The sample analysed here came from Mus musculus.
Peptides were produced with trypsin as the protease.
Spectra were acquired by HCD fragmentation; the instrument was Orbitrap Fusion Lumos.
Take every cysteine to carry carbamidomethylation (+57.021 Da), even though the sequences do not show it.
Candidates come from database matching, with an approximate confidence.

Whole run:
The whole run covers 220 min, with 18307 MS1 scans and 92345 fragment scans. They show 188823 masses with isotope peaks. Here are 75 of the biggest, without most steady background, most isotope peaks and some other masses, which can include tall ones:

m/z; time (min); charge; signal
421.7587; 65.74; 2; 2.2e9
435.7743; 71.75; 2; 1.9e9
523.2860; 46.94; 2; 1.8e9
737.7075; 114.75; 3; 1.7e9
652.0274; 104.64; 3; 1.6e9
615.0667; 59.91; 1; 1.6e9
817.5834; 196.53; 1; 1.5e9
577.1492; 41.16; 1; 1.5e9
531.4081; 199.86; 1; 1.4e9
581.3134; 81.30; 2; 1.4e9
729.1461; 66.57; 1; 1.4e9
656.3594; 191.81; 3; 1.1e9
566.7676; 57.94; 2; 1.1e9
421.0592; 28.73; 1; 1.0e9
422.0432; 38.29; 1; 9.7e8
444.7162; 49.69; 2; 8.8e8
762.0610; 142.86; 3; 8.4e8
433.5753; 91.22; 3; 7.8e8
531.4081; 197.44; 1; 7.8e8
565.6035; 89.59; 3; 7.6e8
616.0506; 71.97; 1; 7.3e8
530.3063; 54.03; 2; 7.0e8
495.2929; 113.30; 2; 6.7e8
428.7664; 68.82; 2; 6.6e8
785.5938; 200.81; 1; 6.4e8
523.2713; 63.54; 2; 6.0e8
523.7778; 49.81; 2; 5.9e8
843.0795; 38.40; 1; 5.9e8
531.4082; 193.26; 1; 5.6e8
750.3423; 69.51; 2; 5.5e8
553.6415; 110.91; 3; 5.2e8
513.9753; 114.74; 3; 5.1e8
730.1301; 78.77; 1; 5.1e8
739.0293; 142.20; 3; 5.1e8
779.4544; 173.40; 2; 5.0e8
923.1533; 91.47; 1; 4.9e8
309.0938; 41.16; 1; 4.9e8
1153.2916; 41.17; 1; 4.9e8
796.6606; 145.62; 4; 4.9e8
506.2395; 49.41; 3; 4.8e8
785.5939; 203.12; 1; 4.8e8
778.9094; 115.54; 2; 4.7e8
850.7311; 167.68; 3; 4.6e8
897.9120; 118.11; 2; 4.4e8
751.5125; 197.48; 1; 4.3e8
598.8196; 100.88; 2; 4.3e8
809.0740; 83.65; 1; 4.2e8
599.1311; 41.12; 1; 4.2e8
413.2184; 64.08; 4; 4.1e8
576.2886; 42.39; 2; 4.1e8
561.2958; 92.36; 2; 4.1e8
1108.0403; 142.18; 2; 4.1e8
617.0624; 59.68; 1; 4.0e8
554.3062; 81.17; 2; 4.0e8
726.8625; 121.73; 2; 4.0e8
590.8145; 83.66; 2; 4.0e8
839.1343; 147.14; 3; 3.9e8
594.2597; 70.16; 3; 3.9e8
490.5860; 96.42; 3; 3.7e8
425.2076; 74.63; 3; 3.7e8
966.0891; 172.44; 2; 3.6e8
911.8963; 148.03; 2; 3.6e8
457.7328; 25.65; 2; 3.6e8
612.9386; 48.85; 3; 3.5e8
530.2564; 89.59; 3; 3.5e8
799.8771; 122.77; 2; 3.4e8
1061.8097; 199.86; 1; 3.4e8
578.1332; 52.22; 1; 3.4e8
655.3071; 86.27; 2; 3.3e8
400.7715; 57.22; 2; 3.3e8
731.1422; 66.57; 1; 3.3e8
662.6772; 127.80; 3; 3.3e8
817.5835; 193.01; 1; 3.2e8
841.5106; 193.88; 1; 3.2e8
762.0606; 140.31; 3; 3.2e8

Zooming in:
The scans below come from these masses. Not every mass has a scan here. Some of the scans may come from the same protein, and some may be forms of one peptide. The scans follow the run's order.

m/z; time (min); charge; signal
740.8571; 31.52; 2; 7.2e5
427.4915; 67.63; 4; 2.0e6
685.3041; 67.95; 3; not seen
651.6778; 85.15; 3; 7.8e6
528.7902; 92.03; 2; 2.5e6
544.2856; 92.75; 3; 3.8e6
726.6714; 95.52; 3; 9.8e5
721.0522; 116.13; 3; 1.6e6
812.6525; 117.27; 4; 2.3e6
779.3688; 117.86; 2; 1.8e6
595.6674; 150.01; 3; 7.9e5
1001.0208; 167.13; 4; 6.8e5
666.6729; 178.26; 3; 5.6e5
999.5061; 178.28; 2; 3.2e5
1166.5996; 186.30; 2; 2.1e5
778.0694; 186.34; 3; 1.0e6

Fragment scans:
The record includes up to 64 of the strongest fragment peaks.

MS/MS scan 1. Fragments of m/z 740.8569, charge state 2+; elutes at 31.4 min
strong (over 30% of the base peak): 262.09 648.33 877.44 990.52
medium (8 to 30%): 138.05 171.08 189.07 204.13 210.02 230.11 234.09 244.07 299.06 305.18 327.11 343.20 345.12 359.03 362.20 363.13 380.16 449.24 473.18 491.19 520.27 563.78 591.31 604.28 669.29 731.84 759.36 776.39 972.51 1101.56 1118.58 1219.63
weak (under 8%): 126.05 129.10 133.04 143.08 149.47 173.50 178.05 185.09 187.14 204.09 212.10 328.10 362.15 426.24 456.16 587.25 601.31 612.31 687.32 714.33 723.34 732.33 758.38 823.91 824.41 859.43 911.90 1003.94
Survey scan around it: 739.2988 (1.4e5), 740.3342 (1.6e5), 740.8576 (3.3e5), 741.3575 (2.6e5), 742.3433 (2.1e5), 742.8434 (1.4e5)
Peaks accounted for:
y(2)+	204.13
y(3)+	305.18
y(4)+	362.20
y(5)+	449.24
y(6)+	520.27
y(7)+	591.31
y(8)+	648.33
y(9)+	776.39
y(10)+	877.44
y(11)+	990.52
y(12)+	1118.58
y(13)+	1219.63
b(2)+	262.09
b(3)+	363.13
b(4)+	491.19
b(5)+	604.28
y(1)-H2O+	129.10
y(9)-H2O+	758.38
y(9)-NH3+	759.36
y(10)-H2O+	859.43
y(11)-H2O+	972.51
y(12)-NH3+	1101.56
y(13)-H2O++	601.31
b(2)-H2O+	244.07
b(3)-H2O+	345.12
b(4)-H2O+	473.18
b(5)-NH3+	587.25
b(6)-H2O+	687.32
a(1)+	133.04
a(2)+	234.09
int. AA	143.08
int. TQ-H2O	212.10
int. TQ	230.11
int. TQL	343.20
Assignment: CTTQLTQGAASGTGK
Confidence in the match: very high, 99%
From: Interferon activated gene 207 (Ifi207, E9Q3L4)

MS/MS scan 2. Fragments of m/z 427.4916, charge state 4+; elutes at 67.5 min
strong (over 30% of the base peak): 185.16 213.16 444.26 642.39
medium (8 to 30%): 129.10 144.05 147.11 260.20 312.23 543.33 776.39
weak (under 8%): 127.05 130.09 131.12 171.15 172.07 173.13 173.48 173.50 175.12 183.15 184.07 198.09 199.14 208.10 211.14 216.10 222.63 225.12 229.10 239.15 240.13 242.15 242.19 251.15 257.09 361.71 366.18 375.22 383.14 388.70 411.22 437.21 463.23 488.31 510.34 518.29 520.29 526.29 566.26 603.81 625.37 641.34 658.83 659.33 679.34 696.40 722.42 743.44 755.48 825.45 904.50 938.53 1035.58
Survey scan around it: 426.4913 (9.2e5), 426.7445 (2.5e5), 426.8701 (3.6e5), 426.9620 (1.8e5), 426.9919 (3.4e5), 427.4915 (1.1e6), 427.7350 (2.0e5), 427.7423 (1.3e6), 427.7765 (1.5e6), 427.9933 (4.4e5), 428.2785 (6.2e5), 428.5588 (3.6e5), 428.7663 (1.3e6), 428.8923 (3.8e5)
Peaks accounted for:
y(1)+	147.11
y(2)+	260.20
y(3)+	375.22
y(4)+	488.31
y(5)+	625.37
y(6)+	696.40
y(7)+	825.45
y(8)+	938.53
y(9)+	1035.58
y(9)++	518.29
b(2)+	242.15
y(1)-H2O+	129.10
y(1)-NH3+	130.09
y(2)-H2O+	242.19
b(2)-NH3+	225.12
Assignment: LQSSQKPLEAHLDLK
Confidence in the match: high, 90%
From: Interferon activated gene 207 (Ifi207, E9Q3L4)

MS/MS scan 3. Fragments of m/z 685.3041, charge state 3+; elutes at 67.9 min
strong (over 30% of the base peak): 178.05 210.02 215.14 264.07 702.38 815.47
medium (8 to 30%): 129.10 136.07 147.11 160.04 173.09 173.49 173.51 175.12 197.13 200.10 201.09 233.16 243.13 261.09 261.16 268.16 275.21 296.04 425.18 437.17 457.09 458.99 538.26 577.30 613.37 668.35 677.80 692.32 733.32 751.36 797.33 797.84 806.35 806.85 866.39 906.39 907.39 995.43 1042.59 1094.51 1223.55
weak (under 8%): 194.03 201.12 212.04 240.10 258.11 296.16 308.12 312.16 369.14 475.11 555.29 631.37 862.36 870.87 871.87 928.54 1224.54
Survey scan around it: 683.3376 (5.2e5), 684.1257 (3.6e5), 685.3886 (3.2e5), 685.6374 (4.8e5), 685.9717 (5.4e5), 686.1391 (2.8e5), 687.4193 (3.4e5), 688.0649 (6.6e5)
Peaks accounted for:
y(1)+	147.11
y(2)+	275.21
y(6)+	751.36
y(7)+	866.39
y(8)+	995.43
y(9)+	1094.51
y(10)+	1223.55
y(11)++	677.80
y(13)++	806.35
y(14)++	870.87
y(15)++	906.39
b(2)+	243.13
y(1)-H2O+	129.10
y(7)-NH3++	425.18
y(12)-NH3++	733.32
y(13)-H2O++	797.33
y(13)-NH3++	797.84
y(14)-NH3++	862.36
b(3)-H2O+	296.16
a(2)+	215.14
y(13)++ M+1	806.85
Assignment: ELAEEQMEVEDSEEMKK
Confidence in the match: very high, 99%
From: E3 ubiquitin-protein ligase RNF213 (Rnf213, E9Q555)

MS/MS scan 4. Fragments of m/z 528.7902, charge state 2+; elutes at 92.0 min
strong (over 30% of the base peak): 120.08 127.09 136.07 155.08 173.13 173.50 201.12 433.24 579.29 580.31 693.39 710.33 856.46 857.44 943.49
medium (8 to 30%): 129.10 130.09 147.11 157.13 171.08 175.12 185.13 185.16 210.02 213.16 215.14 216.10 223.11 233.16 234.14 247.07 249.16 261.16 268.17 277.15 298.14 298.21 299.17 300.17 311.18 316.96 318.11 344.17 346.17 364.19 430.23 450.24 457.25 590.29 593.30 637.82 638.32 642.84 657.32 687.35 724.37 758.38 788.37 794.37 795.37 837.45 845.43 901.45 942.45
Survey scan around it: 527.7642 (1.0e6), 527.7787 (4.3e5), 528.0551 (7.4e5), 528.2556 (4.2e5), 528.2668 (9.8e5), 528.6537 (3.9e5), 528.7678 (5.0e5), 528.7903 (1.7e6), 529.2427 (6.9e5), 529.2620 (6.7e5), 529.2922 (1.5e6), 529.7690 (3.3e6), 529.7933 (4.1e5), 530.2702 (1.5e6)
Peaks accounted for:
y(1)+	147.11
y(4)+	433.24
y(5)+	580.31
y(6)+	693.39
y(7)+	856.46
y(8)+	943.49
b(2)+	201.12
b(3)+	364.19
y(1)-H2O+	129.10
y(1)-NH3+	130.09
b(3)-H2O+	346.17
a(2)+	173.13
int. SQ	216.10
int. LF-CO	233.16
int. YL-CO	249.16
int. LF	261.16
int. YL	277.15
Imm-F	120.08
Imm-Y	136.07
Assignment: ISYLFSQAK
Confidence in the match: very high, 99%
From: Interferon activated gene 207 (Ifi207, E9Q3L4)
Likely interfering peptide: GPLMM[+15.9949]YISK (2+), giving b(2)+ 155.08, y(2)+ 234.14, b(3)+ 268.17, y(5)+ 657.32, y(6)+ 788.37, y(7)+ 901.45

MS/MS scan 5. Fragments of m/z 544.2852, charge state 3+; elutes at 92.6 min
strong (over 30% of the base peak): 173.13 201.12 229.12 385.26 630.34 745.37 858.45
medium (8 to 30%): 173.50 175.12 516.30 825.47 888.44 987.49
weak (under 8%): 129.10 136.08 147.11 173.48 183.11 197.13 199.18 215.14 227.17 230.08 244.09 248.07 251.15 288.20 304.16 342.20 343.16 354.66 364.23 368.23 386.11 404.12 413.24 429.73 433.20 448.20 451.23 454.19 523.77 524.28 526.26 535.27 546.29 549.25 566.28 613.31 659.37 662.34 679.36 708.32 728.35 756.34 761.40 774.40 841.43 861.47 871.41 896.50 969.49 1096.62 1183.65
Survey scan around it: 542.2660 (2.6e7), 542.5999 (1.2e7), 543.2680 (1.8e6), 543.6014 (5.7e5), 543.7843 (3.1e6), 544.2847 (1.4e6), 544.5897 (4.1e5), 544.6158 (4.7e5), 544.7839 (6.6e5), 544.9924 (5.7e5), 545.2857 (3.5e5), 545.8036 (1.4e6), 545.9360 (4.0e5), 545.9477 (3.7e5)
Peaks accounted for:
y(1)+	147.11
y(7)+	825.47
y(7)++	413.24
y(8)+	896.50
y(10)+	1096.62
y(11)+	1183.65
b(2)+	201.12
y(1)-H2O+	129.10
b(2)-H2O+	183.11
a(2)+	173.13
int. PHMSLI	679.36
Assignment: TVSCSSIAPHMSLIK
Confidence in the match: low, 55%
From: Interferon activated gene 207 (Ifi207, E9Q3L4), if the peptide is right

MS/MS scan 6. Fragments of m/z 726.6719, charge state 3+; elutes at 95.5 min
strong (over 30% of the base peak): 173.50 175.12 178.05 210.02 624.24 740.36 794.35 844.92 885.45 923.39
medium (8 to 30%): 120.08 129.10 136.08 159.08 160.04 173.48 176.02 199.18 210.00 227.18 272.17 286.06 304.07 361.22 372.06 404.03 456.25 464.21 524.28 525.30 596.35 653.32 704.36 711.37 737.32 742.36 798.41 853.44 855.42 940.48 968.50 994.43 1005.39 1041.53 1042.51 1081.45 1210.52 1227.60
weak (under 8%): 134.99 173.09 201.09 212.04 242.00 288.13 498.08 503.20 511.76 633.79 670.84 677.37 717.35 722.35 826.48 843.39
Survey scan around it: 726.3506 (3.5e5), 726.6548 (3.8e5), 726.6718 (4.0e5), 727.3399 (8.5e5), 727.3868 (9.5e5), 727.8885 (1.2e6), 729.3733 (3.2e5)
Peaks accounted for:
y(1)+	175.12
y(4)+	464.21
y(5)+	624.24
y(6)+	737.32
y(7)+	794.35
y(8)+	923.39
y(9)+	994.43
y(10)+	1081.45
y(11)+	1210.52
b(8)+	855.42
b(9)+	968.50
int. PNEKEL	711.37
Assignment: GSPNEKELIESAEGICSSDR
Confidence in the match: very high, 99%
From: E3 ubiquitin-protein ligase RNF213 (Rnf213, E9Q555)
Likely interfering peptide: ILNDLSSDAPGVPR (2+), giving b(2)+ 227.18, y(2)+ 272.17, b(4)+ 456.25, y(6)+ 596.35, y(8)+ 798.41, y(9)+ 885.45, y(12)+ 1227.60

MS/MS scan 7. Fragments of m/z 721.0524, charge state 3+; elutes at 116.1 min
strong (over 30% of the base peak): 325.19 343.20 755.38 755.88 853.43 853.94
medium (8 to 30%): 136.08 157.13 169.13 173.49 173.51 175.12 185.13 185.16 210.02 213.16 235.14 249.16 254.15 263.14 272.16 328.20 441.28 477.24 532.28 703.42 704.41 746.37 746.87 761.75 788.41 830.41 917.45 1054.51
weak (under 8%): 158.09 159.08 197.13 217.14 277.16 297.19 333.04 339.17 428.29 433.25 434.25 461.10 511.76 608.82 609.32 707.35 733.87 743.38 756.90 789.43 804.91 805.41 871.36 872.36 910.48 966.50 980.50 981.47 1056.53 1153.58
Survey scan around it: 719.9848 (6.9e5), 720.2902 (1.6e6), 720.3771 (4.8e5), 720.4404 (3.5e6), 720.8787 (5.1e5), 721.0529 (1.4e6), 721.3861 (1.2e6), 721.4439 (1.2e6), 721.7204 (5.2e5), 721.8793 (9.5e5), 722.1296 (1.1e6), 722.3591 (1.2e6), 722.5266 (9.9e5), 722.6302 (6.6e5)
Peaks accounted for:
y(1)+	175.12
y(6)+	743.38
y(7)+	830.41
y(8)+	917.45
y(9)+	1054.51
y(10)+	1153.58
y(14)++	755.38
y(15)++	804.91
y(16)++	853.43
b(2)+	185.13
b(3)+	272.16
b(4)+	343.20
y(1)-NH3+	158.09
y(14)-H2O++	746.37
y(14)-NH3++	746.87
y(19)-NH3++	980.50
b(3)-H2O+	254.15
b(4)-H2O+	325.19
a(2)+	157.13
int. SA	159.08
int. PV-CO	169.13
int. PV	197.13
y(14)++ M+1	755.88
y(15)++ M+1	805.41
y(16)++ M+1	853.94
Assignment: ALSAIPVPSATVHSSPSWTPR
Confidence in the match: very high, 99%
From: Interferon activated gene 207 (Ifi207, E9Q3L4)

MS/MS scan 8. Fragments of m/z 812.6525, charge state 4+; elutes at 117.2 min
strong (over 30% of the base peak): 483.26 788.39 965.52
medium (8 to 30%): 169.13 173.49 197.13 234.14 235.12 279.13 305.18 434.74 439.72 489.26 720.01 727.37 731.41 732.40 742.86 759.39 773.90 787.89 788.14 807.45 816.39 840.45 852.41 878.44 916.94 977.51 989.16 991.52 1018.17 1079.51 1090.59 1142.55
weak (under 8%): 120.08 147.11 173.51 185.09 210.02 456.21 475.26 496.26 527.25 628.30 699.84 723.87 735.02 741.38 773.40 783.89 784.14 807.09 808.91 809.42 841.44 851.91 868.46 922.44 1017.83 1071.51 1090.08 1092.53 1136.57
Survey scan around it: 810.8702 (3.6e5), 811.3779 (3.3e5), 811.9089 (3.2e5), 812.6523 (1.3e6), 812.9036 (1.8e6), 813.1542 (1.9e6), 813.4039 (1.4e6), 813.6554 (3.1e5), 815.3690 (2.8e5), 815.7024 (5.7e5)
Peaks accounted for:
y(1)+	147.11
y(2)+	234.14
y(3)+	305.18
y(7)+	731.41
y(8)+	868.46
y(8)++	434.74
y(9)+	965.52
y(9)++	483.26
y(14)++	742.86
y(15)++	816.39
y(16)++	851.91
y(20)++	1079.51
y(20)+++	720.01
y(28)+++	1017.83
y(29)++++	787.89
b(2)+	197.13
b(7)+	727.37
b(8)+	840.45
b(9)+	977.51
b(9)++	489.26
b(10)+	1090.59
b(14)++	773.40
b(15)++	808.91
a(2)+	169.13
int. PS	185.09
int. PH	235.12
int. PTQE	456.21
int. PTQEA	527.25
int. PSSIQD	628.30
Imm-F	120.08
b(14)++ M+1	773.90
y(29)++++ M+1	788.14
y(29)++++ M+2	788.39
y(16)++ M+1	852.41
y(28)+++ M+1	1018.17
Assignment: VPSSIQDLHLPTQEAFSSTEDPHNQAIASK
Confidence in the match: high, 90%
From: Interferon activated gene 207 (Ifi207, E9Q3L4)

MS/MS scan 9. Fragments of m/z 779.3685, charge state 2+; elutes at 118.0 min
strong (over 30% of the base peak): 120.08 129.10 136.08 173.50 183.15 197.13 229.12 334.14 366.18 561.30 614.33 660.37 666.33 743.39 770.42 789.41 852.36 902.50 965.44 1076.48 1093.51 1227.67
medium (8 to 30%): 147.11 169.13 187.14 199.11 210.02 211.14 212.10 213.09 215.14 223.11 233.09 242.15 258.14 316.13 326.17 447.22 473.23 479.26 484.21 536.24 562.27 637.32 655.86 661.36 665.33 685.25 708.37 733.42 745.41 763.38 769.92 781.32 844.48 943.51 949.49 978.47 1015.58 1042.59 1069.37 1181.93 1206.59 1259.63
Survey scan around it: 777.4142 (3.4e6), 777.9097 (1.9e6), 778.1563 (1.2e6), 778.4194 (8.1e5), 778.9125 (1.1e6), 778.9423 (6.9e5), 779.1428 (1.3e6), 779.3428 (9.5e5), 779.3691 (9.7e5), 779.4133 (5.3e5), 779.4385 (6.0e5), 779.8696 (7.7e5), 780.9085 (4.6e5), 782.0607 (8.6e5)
Peaks accounted for:
y(1)+	147.11
y(4)+	536.24
y(6)+	781.32
y(7)+	852.36
y(8)+	965.44
y(9)+	1093.51
y(10)+	1206.59
y(1)-H2O+	129.10
y(2)-H2O+	258.14
y(9)-NH3+	1076.48
b(2)-H2O+	233.09
b(3)-H2O+	334.14
b(4)-H2O+	447.22
a(2)+	223.11
Imm-Y	136.08
Assignment: YSTIQIANMMEEK
Confidence in the match: very high, 98%
From: Interferon activated gene 207 (Ifi207, E9Q3L4)
Likely interfering peptide: LDTPDLLEVGTQQK (2+), giving b(2)+ 229.12, y(5)+ 561.30, y(6)+ 660.37, y(7)+ 789.41, y(8)+ 902.50, y(9)+ 1015.58

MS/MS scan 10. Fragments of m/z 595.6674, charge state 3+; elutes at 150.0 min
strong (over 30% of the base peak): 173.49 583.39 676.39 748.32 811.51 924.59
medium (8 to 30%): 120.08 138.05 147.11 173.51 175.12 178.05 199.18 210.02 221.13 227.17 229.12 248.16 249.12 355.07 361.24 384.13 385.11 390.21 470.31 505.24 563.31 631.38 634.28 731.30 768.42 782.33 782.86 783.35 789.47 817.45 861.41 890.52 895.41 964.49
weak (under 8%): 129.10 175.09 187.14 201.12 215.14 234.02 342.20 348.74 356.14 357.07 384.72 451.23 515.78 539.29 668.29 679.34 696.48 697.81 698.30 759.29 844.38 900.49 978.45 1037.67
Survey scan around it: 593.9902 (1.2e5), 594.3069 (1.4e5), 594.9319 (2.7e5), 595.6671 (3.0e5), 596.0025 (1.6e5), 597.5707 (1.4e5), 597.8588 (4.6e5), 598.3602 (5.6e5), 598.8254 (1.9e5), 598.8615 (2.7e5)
Peaks accounted for:
y(1)+	175.12
y(3)+	390.21
y(4)+	505.24
y(5)+	634.28
y(6)+	748.32
y(7)+	861.41
b(4)+	470.31
b(5)+	583.39
b(6)+	696.48
b(6)++	348.74
b(7)+	811.51
b(8)+	924.59
b(9)+	1037.67
y(6)-NH3+	731.30
y(7)-NH3+	844.38
b(2)-NH3++	120.08
int. TI-CO	187.14
int. IL-CO	199.18
int. VT	201.12
int. TI	215.14
int. IL	227.17
int. LD	229.12
int. LLD	342.20
Assignment: RVTILLDLLNEDNTR
Confidence in the match: very high, 99%
From: E3 ubiquitin-protein ligase RNF213 (Rnf213, E9Q555)

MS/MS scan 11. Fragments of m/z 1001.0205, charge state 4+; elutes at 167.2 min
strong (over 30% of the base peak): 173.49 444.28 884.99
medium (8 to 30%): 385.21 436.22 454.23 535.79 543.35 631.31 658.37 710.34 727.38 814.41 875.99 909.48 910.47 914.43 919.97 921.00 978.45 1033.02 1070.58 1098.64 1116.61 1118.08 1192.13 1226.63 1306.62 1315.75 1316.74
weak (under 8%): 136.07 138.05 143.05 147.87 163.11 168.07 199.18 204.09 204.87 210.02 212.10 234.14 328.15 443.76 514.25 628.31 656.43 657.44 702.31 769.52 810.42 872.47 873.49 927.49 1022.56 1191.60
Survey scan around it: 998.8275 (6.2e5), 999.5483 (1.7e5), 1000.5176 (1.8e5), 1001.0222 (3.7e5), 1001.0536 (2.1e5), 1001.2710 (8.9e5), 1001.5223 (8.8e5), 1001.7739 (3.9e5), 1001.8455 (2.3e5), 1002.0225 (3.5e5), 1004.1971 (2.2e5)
Peaks accounted for:
y(2)+	234.14
y(4)+	444.28
y(5)+	543.35
y(6)+	656.43
y(7)+	769.52
y(13)+	1315.75
y(13)++	658.37
y(18)++	884.99
b(6)+	628.31
b(7)+	727.38
b(8)+	814.41
b(9)+	927.49
y(18)-H2O++	875.99
b(7)-NH3+	710.34
b(9)-H2O+	909.48
b(9)-NH3+	910.47
int. PTE	328.15
int. PPSAT	454.23
int. PTEPNY	702.31
Imm-Y	136.07
Assignment: NVQASQVSLPTEPNYFQASVAPPSATPSSSTSLLVPLSK via the M+1 peak
Confidence in the match: high, 90%
From: Interferon activated gene 207 (Ifi207, E9Q3L4)

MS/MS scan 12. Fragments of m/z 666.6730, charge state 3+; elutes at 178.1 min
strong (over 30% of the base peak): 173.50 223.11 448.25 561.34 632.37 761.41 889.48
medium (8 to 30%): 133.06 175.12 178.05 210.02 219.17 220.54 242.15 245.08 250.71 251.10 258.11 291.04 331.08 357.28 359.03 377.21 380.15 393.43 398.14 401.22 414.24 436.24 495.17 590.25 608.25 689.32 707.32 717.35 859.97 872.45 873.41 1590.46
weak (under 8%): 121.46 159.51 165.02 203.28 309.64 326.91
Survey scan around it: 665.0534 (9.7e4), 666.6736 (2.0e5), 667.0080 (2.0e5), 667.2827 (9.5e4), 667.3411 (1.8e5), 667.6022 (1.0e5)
Peaks accounted for:
y(1)+	175.12
y(3)+	377.21
y(4)+	448.25
y(5)+	561.34
y(6)+	632.37
y(7)+	761.41
y(8)+	889.48
b(2)+	251.10
b(3)+	380.15
b(4)+	495.17
b(5)+	608.25
b(6)+	707.32
y(8)-NH3+	872.45
y(8)-H2O++	436.24
b(5)-H2O+	590.25
b(6)-H2O+	689.32
a(2)+	223.11
int. LQ	242.15
int. ED	245.08
int. QE	258.11
Assignment: SYEDLVTSTLQEALATTR
Confidence in the match: very high, 99%
From: E3 ubiquitin-protein ligase RNF213 (Rnf213, E9Q555)

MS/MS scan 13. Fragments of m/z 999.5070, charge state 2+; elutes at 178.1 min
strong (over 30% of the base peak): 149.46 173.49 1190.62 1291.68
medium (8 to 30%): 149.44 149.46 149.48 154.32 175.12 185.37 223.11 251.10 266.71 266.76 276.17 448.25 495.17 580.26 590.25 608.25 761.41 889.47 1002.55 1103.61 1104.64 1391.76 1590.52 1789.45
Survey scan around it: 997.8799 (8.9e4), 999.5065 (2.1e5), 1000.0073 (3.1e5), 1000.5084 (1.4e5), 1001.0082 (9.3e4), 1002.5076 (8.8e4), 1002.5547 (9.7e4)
The same neutral mass as scan 12, in a different charge state and at about the same time. Recurring here: scan 12's b(2)+, b(4)+, b(5)+, y(1)+, y(4)+, y(7)+ and y(8)+.
Peaks accounted for:
y(1)+	175.12
y(2)+	276.17
y(4)+	448.25
y(7)+	761.41
y(8)+	889.47
y(9)+	1002.55
y(10)+	1103.61
y(11)+	1190.62
y(12)+	1291.68
b(2)+	251.10
b(4)+	495.17
b(5)+	608.25
b(5)-H2O+	590.25
a(2)+	223.11
a(5)+	580.26
Assignment: SYEDLVTSTLQEALATTR
Confidence in the match: very high, 99%
From: E3 ubiquitin-protein ligase RNF213 (Rnf213, E9Q555)

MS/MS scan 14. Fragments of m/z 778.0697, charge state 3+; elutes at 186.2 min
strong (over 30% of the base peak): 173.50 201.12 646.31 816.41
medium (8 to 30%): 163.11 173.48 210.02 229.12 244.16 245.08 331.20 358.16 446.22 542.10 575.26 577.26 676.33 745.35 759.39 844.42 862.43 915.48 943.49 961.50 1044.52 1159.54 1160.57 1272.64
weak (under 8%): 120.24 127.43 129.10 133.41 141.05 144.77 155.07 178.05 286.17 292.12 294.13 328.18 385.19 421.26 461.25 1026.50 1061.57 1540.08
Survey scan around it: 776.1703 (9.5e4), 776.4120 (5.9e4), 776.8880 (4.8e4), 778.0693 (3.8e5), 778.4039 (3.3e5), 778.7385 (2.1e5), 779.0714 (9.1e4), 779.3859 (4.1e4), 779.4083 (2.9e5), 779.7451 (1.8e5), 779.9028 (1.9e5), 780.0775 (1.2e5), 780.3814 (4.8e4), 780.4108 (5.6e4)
Peaks accounted for:
y(2)+	244.16
y(3)+	331.20
y(4)+	446.22
y(5)+	575.26
y(6)+	646.31
y(7)+	759.39
y(8)+	816.41
y(9)+	915.48
y(10)+	1044.52
y(11)+	1159.54
y(12)+	1272.64
b(2)+	229.12
b(5)+	577.26
b(6)+	676.33
b(8)+	862.43
b(9)+	961.50
y(1)-H2O+	129.10
y(10)-H2O+	1026.50
b(7)-H2O+	745.35
b(8)-H2O+	844.42
b(9)-H2O+	943.49
a(2)+	201.12
int. DE	245.08
int. VSV	286.17
int. LDE	358.16
Assignment: DLGQYVSVVVLDEVGLAEDSPK
Confidence in the match: very high, 99%
From: E3 ubiquitin-protein ligase RNF213 (Rnf213, E9Q555)

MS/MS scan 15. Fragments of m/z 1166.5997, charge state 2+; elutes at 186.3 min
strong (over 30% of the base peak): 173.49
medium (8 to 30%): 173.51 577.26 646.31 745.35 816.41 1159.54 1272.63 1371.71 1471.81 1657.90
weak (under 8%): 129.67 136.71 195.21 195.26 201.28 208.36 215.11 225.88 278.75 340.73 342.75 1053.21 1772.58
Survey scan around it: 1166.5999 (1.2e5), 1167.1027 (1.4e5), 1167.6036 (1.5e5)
Same neutral mass as scan 14, in a different charge state and at about the same time. The peaks in common include that scan's b(5)+, y(6)+, y(8)+, y(11)+ and y(12)+.
Peaks accounted for:
y(6)+	646.31
y(8)+	816.41
y(11)+	1159.54
y(12)+	1272.63
y(13)+	1371.71
b(5)+	577.26
b(7)-H2O+	745.35
Assignment: DLGQYVSVVVLDEVGLAEDSPK
Confidence in the match: high, 90%
From: E3 ubiquitin-protein ligase RNF213 (Rnf213, E9Q555)

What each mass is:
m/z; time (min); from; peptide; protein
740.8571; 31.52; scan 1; CTTQLTQGAASGTGK; Ifi207
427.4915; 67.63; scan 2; LQSSQKPLEAHLDLK; Ifi207
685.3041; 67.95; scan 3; ELAEEQMEVEDSEEMKK; Rnf213
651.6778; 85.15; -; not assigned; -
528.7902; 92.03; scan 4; ISYLFSQAK; Ifi207
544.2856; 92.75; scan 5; TVSCSSIAPHMSLIK (uncertain); Ifi207, if the peptide is right
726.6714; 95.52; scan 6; GSPNEKELIESAEGICSSDR; Rnf213
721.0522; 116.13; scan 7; ALSAIPVPSATVHSSPSWTPR; Ifi207
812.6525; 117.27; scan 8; VPSSIQDLHLPTQEAFSSTEDPHNQAIASK; Ifi207
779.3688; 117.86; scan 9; YSTIQIANMMEEK; Ifi207
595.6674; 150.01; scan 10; RVTILLDLLNEDNTR; Rnf213
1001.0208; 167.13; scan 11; NVQASQVSLPTEPNYFQASVAPPSATPSSSTSLLVPLSK via the M+1 peak; Ifi207
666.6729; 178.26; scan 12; SYEDLVTSTLQEALATTR; Rnf213
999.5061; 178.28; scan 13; SYEDLVTSTLQEALATTR; Rnf213
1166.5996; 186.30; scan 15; DLGQYVSVVVLDEVGLAEDSPK; Rnf213
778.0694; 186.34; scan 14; DLGQYVSVVVLDEVGLAEDSPK; Rnf213

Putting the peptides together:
- Scans 1, 2, 4, 7, 8, 9 and 11: 7 peptides of Interferon activated gene 207 (Ifi207, E9Q3L4). These scans cover residues 43-55, 270-284, 359-388, 459-497, 531-545, 753-773 and 889-897 of its 978 residues. Scan 5 may belong here too.
- Scans 3, 6, 10, 12, 13, 14 and 15: 5 peptides of E3 ubiquitin-protein ligase RNF213 (Rnf213, E9Q555). These scans cover residues 865-882, 2794-2815, 2864-2883, 3446-3462 and 3505-3519 of its 5148 residues.